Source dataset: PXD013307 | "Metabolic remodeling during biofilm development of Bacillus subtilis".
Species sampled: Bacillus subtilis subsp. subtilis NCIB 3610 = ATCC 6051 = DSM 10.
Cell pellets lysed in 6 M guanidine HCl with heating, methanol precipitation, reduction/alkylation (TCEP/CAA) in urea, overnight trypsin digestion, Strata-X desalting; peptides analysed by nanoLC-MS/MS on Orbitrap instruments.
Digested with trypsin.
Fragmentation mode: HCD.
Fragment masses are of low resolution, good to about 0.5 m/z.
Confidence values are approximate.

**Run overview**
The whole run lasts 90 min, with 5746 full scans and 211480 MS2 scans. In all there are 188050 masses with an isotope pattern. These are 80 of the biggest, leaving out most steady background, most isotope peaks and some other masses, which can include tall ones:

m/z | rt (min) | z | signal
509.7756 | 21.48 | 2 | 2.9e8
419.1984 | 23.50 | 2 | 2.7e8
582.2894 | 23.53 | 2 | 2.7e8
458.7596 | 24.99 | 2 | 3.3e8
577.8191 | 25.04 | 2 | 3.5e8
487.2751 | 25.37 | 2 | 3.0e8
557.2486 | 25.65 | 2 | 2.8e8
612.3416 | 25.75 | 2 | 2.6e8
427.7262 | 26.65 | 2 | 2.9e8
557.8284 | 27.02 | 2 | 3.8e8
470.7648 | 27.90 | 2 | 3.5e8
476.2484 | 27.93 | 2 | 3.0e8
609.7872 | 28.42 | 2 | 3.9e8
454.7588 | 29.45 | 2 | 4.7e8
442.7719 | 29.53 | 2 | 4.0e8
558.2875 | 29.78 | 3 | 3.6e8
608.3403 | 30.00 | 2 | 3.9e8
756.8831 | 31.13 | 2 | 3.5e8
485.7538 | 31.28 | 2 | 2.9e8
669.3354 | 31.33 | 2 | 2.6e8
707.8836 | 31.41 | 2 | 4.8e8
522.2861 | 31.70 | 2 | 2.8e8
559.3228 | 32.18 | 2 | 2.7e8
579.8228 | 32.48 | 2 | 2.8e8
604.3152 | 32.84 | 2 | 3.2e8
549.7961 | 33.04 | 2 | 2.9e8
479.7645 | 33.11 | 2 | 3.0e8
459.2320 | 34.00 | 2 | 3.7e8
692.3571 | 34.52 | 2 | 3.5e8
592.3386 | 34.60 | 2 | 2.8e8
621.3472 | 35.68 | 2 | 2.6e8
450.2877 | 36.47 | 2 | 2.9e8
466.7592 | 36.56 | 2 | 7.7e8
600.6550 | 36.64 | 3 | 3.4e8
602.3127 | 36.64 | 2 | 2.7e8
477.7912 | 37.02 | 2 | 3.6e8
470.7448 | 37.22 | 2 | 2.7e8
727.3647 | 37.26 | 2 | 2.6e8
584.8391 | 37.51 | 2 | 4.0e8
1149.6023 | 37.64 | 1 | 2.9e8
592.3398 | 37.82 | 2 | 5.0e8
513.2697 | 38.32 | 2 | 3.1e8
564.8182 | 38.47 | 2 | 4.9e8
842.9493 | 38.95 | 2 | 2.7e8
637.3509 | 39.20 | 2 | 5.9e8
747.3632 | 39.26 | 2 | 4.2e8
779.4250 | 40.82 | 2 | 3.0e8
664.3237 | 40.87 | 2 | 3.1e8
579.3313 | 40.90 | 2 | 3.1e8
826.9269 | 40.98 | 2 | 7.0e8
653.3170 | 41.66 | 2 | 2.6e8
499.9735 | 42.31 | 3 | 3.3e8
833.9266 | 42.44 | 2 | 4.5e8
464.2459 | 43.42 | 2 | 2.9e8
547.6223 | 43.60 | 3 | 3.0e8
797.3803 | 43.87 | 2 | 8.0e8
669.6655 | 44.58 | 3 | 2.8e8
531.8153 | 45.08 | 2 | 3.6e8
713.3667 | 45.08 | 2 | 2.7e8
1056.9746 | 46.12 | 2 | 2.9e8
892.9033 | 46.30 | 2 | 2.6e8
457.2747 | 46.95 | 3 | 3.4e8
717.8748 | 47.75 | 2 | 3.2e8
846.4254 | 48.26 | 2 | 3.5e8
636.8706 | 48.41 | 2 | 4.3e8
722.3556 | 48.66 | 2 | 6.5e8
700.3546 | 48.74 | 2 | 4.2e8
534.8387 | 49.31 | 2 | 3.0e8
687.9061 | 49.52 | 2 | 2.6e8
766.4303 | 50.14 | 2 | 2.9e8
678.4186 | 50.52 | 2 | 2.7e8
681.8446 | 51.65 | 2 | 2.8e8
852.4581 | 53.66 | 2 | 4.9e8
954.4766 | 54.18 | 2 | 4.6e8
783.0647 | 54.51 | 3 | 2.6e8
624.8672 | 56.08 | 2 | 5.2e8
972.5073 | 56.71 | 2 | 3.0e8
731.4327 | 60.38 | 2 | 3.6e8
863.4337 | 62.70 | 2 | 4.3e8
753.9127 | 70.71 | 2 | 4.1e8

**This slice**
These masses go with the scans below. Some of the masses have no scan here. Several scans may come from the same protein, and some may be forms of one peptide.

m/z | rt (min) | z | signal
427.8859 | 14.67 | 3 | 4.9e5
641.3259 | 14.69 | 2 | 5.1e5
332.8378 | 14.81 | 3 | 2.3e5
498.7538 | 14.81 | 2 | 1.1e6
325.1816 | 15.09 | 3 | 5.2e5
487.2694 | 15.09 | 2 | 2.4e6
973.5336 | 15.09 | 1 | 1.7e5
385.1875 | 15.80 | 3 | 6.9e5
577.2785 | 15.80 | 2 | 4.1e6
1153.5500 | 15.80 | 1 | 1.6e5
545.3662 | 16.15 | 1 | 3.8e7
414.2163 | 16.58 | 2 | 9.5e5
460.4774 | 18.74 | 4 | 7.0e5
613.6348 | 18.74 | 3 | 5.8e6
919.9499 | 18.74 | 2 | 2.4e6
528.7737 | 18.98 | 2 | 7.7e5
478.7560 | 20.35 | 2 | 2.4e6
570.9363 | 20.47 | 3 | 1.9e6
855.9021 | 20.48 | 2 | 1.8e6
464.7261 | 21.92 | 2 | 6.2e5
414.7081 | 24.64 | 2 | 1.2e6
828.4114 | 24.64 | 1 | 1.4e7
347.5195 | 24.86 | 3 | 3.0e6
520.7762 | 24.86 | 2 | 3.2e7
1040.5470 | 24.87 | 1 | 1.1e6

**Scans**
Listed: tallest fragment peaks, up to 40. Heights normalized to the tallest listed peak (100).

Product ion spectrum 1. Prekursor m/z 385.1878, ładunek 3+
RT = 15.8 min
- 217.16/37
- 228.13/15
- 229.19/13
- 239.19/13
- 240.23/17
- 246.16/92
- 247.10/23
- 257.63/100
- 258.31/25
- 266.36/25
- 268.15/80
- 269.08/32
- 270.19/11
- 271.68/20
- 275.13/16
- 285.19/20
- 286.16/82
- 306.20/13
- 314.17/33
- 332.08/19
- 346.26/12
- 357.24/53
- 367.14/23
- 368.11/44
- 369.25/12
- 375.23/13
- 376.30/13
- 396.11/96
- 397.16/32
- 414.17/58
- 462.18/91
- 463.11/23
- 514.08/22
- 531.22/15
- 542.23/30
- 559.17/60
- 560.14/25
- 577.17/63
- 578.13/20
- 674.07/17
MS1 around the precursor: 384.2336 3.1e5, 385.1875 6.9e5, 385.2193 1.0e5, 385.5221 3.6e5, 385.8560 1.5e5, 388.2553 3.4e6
Peak annotations:
246.16 y(2)
375.23 y(3)
462.18 y(4)
286.16 b(2)
414.17 b(3)
228.13 y(2)-H2O
396.11 b(3)-H2O
577.17 b(4) or y(5)
397.16 b(3)-H2O M+1
463.11 y(4) M+1
Top hit: ERQYDSEVK
Probability correct: 99%
Other candidates: none close

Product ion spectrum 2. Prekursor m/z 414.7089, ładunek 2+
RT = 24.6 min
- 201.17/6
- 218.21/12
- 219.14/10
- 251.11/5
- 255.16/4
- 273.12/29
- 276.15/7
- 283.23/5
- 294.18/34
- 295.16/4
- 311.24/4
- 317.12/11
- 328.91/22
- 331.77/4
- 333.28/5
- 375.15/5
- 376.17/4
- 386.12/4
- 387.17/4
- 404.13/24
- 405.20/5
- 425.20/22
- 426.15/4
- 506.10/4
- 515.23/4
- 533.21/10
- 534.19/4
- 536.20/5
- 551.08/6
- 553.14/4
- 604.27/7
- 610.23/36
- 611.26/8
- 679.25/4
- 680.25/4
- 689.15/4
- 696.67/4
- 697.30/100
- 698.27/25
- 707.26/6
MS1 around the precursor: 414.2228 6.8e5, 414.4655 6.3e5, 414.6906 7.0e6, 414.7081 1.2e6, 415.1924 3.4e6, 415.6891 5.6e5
Peak annotations:
218.21 y(2)
333.28 y(3)
404.13 y(4)
533.21 y(5)
604.27 y(6)
425.20 b(4)
201.17 y(2)-NH3
386.12 y(4)-H2O
387.17 y(4)-NH3
515.23 y(5)-H2O
405.20 y(4) M+1
426.15 b(4) M+1
534.19 y(5) M+1
Top hit: (pyro)-QLAEADAK
Probability correct: 99%
Other candidates: none close

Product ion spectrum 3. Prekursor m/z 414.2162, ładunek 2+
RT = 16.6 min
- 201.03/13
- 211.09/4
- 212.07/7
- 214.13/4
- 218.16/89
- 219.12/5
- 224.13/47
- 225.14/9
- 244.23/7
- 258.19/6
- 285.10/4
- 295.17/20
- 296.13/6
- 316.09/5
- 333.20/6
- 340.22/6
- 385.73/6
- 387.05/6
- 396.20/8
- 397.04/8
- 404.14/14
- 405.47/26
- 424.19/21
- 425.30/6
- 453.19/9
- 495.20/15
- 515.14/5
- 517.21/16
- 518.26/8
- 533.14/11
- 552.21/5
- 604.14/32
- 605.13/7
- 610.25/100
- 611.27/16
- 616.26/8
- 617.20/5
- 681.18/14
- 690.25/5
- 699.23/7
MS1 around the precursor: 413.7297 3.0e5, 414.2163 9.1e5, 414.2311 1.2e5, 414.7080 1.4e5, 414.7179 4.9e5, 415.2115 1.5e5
Peak annotations: none
Top hit: no confident match

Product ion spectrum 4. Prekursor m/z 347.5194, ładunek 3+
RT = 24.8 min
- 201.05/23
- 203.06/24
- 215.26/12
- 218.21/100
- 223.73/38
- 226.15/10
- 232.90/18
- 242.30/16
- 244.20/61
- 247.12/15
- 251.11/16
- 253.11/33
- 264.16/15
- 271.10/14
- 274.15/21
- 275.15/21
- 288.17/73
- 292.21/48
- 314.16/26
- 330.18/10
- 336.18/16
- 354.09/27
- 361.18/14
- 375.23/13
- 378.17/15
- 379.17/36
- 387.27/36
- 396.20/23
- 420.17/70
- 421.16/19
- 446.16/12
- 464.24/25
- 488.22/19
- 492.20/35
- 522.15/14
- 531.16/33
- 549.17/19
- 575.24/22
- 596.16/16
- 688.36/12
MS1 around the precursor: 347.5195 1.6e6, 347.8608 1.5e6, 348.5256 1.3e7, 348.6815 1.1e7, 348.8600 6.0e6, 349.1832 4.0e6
Peak annotations:
218.21 y(2)
420.17 y(4)
549.17 y(5)
375.23 y(7)++
292.21 b(2)
379.17 b(3)
492.20 b(4)
201.05 y(2)-NH3
274.15 b(2)-H2O
361.18 b(3)-H2O
264.16 a(2)
421.16 y(4) M+1
Top hit: KYSIEAMAK
Probability correct: 90%
Other candidates: none close

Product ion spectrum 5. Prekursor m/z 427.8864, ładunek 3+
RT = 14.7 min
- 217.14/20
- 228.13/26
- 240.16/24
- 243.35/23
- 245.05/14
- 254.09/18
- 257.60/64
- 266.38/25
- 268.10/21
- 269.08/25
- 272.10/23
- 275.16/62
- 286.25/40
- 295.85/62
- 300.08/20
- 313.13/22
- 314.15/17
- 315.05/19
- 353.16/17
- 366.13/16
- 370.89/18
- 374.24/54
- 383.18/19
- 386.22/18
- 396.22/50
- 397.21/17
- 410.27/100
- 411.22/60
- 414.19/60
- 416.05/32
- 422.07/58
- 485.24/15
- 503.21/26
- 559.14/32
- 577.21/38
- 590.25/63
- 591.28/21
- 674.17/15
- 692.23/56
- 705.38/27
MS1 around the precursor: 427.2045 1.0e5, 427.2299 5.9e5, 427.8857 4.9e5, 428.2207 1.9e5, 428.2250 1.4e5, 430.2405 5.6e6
Compared with scan 1, the neutral mass is about 128.10 Da heavier. Recurring here: that scan's b(2) and b(3). Shifted by that mass: scan 1's y(2) to 374.24 (y(3) here), y(3) to 503.21 (y(4) here), y(4) to 590.25 (y(5) here).
Peak annotations:
275.16 y(2)
374.24 y(3)
503.21 y(4)
590.25 y(5)
295.85 y(5)++
705.38 y(6)
353.16 y(6)++
286.25 b(2)
414.19 b(3)
577.21 b(4)
692.23 b(5)
485.24 y(4)-H2O
268.10 b(2)-H2O
269.08 b(2)-NH3
386.22 a(3)
422.07 prec-H2O+++
591.28 y(5) M+1
Top hit: ERQYDSEVKK
Probability correct: 99%
Other candidates: none close

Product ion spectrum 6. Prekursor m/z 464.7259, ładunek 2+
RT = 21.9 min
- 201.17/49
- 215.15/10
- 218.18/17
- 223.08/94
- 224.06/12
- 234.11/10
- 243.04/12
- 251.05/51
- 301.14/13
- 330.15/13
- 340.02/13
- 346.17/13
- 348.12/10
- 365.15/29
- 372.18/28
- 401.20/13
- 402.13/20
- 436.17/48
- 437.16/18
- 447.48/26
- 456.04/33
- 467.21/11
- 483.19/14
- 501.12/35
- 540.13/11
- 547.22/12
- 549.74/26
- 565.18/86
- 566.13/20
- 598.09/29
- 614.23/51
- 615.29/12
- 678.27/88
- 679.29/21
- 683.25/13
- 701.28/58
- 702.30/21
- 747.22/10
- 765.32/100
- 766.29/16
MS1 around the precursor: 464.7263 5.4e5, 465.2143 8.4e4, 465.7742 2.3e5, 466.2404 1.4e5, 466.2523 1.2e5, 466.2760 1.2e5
Peak annotations:
218.18 y(2)
365.15 y(3)
436.17 y(4)
565.18 y(5)
678.27 y(6)
765.32 y(7)
251.05 b(2)
348.12 y(3)-NH3
346.17 b(3)-H2O
223.08 a(2)
683.25 a(6)
456.04 prec-H2O++
437.16 y(4) M+1
566.13 y(5) M+1
679.29 y(6) M+1
766.29 y(7) M+1
Top hit: YSIEAM(ox)AK
Probability correct: 99%
Other candidates: none close

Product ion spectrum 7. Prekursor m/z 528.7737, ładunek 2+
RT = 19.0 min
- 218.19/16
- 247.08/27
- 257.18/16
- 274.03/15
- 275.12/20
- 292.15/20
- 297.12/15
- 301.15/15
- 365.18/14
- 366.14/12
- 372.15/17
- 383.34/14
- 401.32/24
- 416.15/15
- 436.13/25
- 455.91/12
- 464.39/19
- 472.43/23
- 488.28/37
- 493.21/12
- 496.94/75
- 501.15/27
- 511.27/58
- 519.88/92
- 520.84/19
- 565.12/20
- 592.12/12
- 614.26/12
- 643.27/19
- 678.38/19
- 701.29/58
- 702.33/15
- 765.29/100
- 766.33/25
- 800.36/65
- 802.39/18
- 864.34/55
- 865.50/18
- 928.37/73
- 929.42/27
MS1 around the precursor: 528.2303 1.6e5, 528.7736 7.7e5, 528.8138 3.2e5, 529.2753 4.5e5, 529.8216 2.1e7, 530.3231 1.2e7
Compared with scan 4, the neutral mass is about 16.00 Da heavier. Recurring here: that scan's b(2) and y(2). Moved by the same mass, divided by the ion's charge: scan 4's y(4) to 436.13, y(5) to 565.12, y(7)++ to 383.34.
Peak annotations:
218.19 y(2)
365.18 y(3)
436.13 y(4)
565.12 y(5)
678.38 y(6)
765.29 y(7)
383.34 y(7)++
928.37 y(8)
292.15 b(2)
275.12 b(2)-NH3
274.03 b(2)-H2O or y(5)-H2O++
519.88 prec-H2O++
766.33 y(7) M+1
929.42 y(8) M+1
Top hit: KYSIEAM(ox)AK
Probability correct: 99%
Other candidates: none close

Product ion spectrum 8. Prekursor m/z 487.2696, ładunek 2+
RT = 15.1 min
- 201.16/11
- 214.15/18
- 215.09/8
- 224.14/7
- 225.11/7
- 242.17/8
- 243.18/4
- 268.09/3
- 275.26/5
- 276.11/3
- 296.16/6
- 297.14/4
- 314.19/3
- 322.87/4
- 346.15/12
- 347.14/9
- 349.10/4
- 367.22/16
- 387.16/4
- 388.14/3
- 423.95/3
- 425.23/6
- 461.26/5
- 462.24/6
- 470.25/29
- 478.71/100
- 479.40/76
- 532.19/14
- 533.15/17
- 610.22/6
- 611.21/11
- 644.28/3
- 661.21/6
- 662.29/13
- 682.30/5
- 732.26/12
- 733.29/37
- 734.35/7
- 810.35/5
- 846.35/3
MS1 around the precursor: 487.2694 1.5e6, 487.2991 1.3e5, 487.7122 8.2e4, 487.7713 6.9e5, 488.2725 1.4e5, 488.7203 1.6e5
Peak annotations:
275.26 y(2)
346.15 y(3)
461.26 y(4)
532.19 y(5)
661.21 y(6)
732.26 y(7)
242.17 b(2)
644.28 y(6)-NH3
224.14 b(2)-H2O
225.11 b(2)-NH3
296.16 b(3)-NH3
425.23 b(4)-NH3
610.22 b(6)-H2O
611.21 b(6)-NH3
682.30 b(7)-NH3
810.35 b(8)-NH3
214.15 a(2)
478.71 prec-H2O++
Top hit: QLAEADAKK
Probability correct: 99%
Other candidates: none close

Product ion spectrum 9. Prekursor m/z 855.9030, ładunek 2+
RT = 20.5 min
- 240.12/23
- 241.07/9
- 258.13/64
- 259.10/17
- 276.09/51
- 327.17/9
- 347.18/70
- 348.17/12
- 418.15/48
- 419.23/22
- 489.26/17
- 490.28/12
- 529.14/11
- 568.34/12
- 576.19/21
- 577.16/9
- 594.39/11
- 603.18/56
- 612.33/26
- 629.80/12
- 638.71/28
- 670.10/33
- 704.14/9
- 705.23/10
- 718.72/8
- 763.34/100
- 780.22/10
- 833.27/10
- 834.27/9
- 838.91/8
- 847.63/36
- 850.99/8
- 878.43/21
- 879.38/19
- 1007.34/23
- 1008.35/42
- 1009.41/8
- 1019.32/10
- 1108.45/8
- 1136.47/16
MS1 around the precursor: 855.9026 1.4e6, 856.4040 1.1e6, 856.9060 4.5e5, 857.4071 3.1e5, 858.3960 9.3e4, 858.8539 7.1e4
Peak annotations:
276.09 y(2)
347.18 y(3)
418.15 y(4)
489.26 y(5)
576.19 y(6)
704.14 y(7)
833.27 y(8)
1019.32 y(10)
670.10 y(12)++
763.34 y(14)++
258.13 b(3)
529.14 b(5)
878.43 b(8)
1007.34 b(9)
568.34 b(10)++
240.12 b(3)-H2O
577.16 y(6) M+1
Top hit: ADADRYSVEQSAAAEK
Probability correct: 99%
Other candidates: none close

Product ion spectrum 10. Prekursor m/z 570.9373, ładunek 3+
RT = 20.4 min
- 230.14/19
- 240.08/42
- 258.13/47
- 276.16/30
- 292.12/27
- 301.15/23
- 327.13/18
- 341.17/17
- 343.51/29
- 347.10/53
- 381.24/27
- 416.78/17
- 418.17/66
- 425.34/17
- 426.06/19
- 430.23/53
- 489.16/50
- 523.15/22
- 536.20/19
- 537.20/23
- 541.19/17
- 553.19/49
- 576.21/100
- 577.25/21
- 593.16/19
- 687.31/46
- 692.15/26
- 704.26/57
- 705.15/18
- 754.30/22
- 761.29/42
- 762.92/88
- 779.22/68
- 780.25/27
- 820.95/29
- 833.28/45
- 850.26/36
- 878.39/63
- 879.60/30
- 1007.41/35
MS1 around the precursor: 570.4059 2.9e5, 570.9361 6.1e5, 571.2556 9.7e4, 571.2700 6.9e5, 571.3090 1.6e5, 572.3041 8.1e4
Same neutral mass as scan 9, in a different charge state and at about the same time. Recurring here: that scan's y(2), y(3), y(4), y(5), y(6), y(7), y(8) and y(14)++.
Peak annotations:
276.16 y(2)
347.10 y(3)
418.17 y(4)
489.16 y(5)
576.21 y(6)
704.26 y(7)
833.28 y(8)
762.92 y(14)++
692.15 b(6)
779.22 b(7)
878.39 b(8)
1007.41 b(9)
754.30 y(14)-NH3++ or y(14)-H2O++
577.25 y(6) M+1
705.15 y(7) M+1
780.25 b(7) M+1
Top hit: ADADRYSVEQSAAAEK
Probability correct: 99%
Other candidates: none close

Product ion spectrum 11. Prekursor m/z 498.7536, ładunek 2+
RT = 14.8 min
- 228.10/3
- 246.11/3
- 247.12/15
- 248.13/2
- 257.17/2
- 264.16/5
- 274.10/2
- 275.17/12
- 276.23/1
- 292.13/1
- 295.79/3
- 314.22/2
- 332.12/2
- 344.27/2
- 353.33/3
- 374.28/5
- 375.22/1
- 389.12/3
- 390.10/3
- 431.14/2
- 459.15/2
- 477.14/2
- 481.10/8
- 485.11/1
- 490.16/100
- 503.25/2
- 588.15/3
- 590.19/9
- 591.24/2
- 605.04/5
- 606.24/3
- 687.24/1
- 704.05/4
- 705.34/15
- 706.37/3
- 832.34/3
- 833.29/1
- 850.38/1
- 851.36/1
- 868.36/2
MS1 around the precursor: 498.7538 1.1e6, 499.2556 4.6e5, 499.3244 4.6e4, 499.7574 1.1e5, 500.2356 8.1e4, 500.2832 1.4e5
Compared with scan 5, this peptide measures about 285.14 Da lighter. Recurring here: scan 5's y(2), y(3), y(4), y(5), y(5)++, y(6) and y(6)++.
Peak annotations:
275.17 y(2)
374.28 y(3)
503.25 y(4)
590.19 y(5)
295.79 y(5)++
705.34 y(6)
353.33 y(6)++
868.36 y(7)
389.12 b(3)-H2O
390.10 b(3)-NH3
477.14 b(4)-NH3
832.34 b(7)-H2O
264.16 a(2)
490.16 prec-H2O++
375.22 y(3) M+1
591.24 y(5) M+1
706.37 y(6) M+1
Top hit: QYDSEVKK
Probability correct: 99%
Other candidates: none close

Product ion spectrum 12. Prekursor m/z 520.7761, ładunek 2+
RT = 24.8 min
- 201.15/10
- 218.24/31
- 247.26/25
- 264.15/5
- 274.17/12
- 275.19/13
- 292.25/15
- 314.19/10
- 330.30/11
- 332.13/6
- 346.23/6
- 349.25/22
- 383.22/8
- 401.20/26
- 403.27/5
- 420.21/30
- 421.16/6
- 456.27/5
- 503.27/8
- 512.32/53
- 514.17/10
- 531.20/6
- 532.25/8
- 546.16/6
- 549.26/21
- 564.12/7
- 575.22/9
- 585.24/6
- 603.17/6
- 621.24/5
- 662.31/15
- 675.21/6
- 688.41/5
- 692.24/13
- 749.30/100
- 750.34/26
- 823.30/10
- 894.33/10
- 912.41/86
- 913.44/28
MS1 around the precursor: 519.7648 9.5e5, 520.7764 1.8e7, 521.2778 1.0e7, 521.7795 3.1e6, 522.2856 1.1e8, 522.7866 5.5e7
Same neutral mass as scan 4, at another charge and at about the same time. Shared peaks include scan 4's b(2), y(2), y(4) and y(5).
Peak annotations:
218.24 y(2)
349.25 y(3)
420.21 y(4)
549.26 y(5)
662.31 y(6)
749.30 y(7)
912.41 y(8)
292.25 b(2)
621.24 b(5)
692.24 b(6)
823.30 b(7)
894.33 b(8)
201.15 y(2)-NH3
332.13 y(3)-NH3
531.20 y(5)-H2O
532.25 y(5)-NH3
274.17 b(2)-H2O
603.17 b(5)-H2O
675.21 b(6)-NH3
264.15 a(2)
275.19 b(2)-NH3 or y(5)++
421.16 y(4) M+1
750.34 y(7) M+1
913.44 y(8) M+1
Top hit: KYSIEAMAK
Probability correct: 99%
Other candidates: none close

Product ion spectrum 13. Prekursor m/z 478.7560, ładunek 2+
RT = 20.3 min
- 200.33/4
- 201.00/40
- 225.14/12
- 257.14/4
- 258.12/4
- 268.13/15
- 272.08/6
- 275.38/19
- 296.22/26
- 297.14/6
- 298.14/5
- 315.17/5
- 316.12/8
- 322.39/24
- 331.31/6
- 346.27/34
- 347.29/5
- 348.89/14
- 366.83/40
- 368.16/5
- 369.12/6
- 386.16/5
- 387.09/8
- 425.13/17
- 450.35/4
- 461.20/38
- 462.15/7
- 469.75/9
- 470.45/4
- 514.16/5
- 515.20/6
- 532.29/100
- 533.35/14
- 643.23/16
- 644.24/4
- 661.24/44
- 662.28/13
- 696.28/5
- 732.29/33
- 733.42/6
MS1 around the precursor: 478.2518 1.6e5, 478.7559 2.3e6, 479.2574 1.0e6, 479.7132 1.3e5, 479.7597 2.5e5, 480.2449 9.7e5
Against scan 8, the neutral mass is about 17.03 Da lighter. The peaks in common include that scan's y(2), y(3), y(4), y(5), y(6) and y(7). Moved by the same mass: that scan's b(2) to 225.14.
Peak annotations:
275.38 y(2)
346.27 y(3)
461.20 y(4)
532.29 y(5)
661.24 y(6)
331.31 y(6)++
732.29 y(7)
366.83 y(7)++
225.14 b(2)
296.22 b(3)
425.13 b(4)
257.14 y(2)-H2O
514.16 y(5)-H2O
515.20 y(5)-NH3
643.23 y(6)-H2O
322.39 y(6)-H2O++
268.13 a(3)
469.75 prec-H2O++
462.15 y(4) M+1
533.35 y(5) M+1
662.28 y(6) M+1
733.42 y(7) M+1
Top hit: (pyro)-QLAEADAKK
Probability correct: 99%
Other candidates: none close

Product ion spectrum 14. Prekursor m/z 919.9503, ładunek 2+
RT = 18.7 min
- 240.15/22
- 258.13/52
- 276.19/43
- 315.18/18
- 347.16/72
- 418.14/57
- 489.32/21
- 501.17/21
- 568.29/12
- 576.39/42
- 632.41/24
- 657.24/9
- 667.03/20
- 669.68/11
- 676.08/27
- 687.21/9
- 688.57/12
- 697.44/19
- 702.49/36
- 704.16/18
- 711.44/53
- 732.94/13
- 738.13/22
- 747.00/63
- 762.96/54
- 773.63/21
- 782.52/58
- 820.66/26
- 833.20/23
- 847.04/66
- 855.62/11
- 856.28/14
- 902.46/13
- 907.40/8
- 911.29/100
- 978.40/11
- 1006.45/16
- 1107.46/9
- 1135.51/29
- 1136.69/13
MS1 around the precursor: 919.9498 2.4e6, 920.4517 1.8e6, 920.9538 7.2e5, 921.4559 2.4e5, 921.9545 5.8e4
Relative to scan 9, the neutral mass is about 128.09 Da heavier. Shared peaks include that scan's y(2), y(3), y(4), y(5), y(6), y(7), y(8) and y(14)++. Moved by the same mass, divided by the ion's charge: that scan's b(5) to 657.24 (b(6) here), b(8) to 1006.45 (b(9) here), b(9) to 1135.51 (b(10) here), b(10)++ to 632.41 (b(11)++ here).
Peak annotations:
276.19 y(2)
347.16 y(3)
418.14 y(4)
489.32 y(5)
576.39 y(6)
704.16 y(7)
833.20 y(8)
762.96 y(14)++
315.18 b(3)
501.17 b(5)
657.24 b(6)
907.40 b(8)
1006.45 b(9)
1135.51 b(10)
568.29 b(10)++
632.41 b(11)++
676.08 b(12)++
711.44 b(13)++
747.00 b(14)++
782.52 b(15)++
687.21 y(7)-NH3
820.66 y(15)++ or b(7)
847.04 b(16)++ or y(16)-H2O++
911.29 prec-H2O++
1136.69 b(10) M+1
Top hit: KADADRYSVEQSAAAEK
Probability correct: 99%
Other candidates: none close

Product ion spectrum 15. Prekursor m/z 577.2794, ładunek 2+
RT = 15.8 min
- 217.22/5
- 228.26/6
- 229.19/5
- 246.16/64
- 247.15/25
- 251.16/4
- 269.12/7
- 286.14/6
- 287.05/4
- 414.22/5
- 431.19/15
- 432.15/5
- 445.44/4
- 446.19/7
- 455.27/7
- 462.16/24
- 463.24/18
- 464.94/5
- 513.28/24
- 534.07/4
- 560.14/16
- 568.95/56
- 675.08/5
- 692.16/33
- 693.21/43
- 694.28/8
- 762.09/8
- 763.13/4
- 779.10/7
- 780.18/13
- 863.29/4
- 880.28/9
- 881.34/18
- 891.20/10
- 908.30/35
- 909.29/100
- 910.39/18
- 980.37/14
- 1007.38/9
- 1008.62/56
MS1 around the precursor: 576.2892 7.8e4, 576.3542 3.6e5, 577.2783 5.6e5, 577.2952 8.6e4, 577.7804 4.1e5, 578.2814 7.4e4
Same neutral mass as scan 1, at another charge and at about the same time. The peaks in common include that scan's b(2), b(3), y(2) and y(4).
Peak annotations:
246.16 y(2)
462.16 y(4)
286.14 b(2)
414.22 b(3)
692.16 b(5)
908.30 b(7)
1007.38 b(8)
269.12 b(2)-NH3
891.20 b(7)-NH3
880.28 a(7)
560.14 b(4)-NH3 or y(5)-NH3
Top hit: ERQYDSEVK
Probability correct: 99%
Other candidates: none close

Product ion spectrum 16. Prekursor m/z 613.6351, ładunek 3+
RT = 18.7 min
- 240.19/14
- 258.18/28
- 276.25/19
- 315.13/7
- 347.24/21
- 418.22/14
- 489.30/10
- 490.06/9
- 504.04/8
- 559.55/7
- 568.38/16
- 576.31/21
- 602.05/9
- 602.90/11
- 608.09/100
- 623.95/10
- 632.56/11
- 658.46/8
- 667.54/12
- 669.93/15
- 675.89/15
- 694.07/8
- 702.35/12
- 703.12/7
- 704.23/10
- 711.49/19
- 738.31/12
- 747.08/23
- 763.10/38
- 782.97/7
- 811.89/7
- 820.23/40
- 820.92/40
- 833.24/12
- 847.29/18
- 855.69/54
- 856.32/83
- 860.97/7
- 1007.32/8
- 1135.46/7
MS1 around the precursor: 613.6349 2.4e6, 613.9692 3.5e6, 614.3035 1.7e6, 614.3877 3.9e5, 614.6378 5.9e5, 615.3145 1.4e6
Same neutral mass as scan 14, at another charge and at about the same time. Recurring here: scan 14's y(2), y(3), y(4), y(5), y(6), y(7), y(8) and y(14)++.
Peak annotations:
276.25 y(2)
347.24 y(3)
418.22 y(4)
489.30 y(5)
576.31 y(6)
704.23 y(7)
833.24 y(8)
669.93 y(12)++
763.10 y(14)++
856.32 y(16)++
315.13 b(3)
504.04 b(9)++
1135.46 b(10)
568.38 b(10)++
632.56 b(11)++
675.89 b(12)++
711.49 b(13)++
747.08 b(14)++
258.18 y(2)-H2O
702.35 b(13)-H2O++
738.31 b(14)-NH3++ or b(14)-H2O++
820.23 y(15)++ or b(7)
Top hit: KADADRYSVEQSAAAEK
Probability correct: 99%
Other candidates: none close

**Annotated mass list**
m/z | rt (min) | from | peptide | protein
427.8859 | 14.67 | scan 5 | ERQYDSEVKK | floT
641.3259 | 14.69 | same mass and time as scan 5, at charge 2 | ERQYDSEVKK | floT
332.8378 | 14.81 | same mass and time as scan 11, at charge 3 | QYDSEVKK | floT
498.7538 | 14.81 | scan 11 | QYDSEVKK | floT
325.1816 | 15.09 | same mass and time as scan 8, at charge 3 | QLAEADAKK | floT
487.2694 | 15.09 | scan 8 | QLAEADAKK | floT
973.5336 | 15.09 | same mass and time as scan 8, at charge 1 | QLAEADAKK | floT
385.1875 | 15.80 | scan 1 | ERQYDSEVK | floT
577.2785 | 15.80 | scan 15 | ERQYDSEVK | floT
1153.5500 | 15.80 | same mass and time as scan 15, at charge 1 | ERQYDSEVK | floT
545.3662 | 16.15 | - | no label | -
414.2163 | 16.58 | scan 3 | no label | -
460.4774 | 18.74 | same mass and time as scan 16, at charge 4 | KADADRYSVEQSAAAEK | floT
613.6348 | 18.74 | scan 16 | KADADRYSVEQSAAAEK | floT
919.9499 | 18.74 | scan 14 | KADADRYSVEQSAAAEK | floT
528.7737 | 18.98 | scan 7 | KYSIEAM(ox)AK | floT
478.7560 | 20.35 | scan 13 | (pyro)-QLAEADAKK | floT
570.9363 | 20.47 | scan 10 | ADADRYSVEQSAAAEK | floT
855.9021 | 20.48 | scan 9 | ADADRYSVEQSAAAEK | floT
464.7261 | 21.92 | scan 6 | YSIEAM(ox)AK | floT
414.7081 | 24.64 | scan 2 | (pyro)-QLAEADAK | floT
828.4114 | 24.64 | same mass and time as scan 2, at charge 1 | (pyro)-QLAEADAK | floT
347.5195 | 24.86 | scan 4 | KYSIEAMAK | floT
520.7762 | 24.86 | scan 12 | KYSIEAMAK | floT
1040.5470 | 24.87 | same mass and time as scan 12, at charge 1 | KYSIEAMAK | floT

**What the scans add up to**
- Scans 1, 2, 4, 5, 6, 7, 8, 9, 10, 11, 12, 13, 14, 15 and 16: 9 peptides of Flotillin-like protein FloT (floT, O32076). These scans cover residues 311-337 and 340-356 of its 509 residues.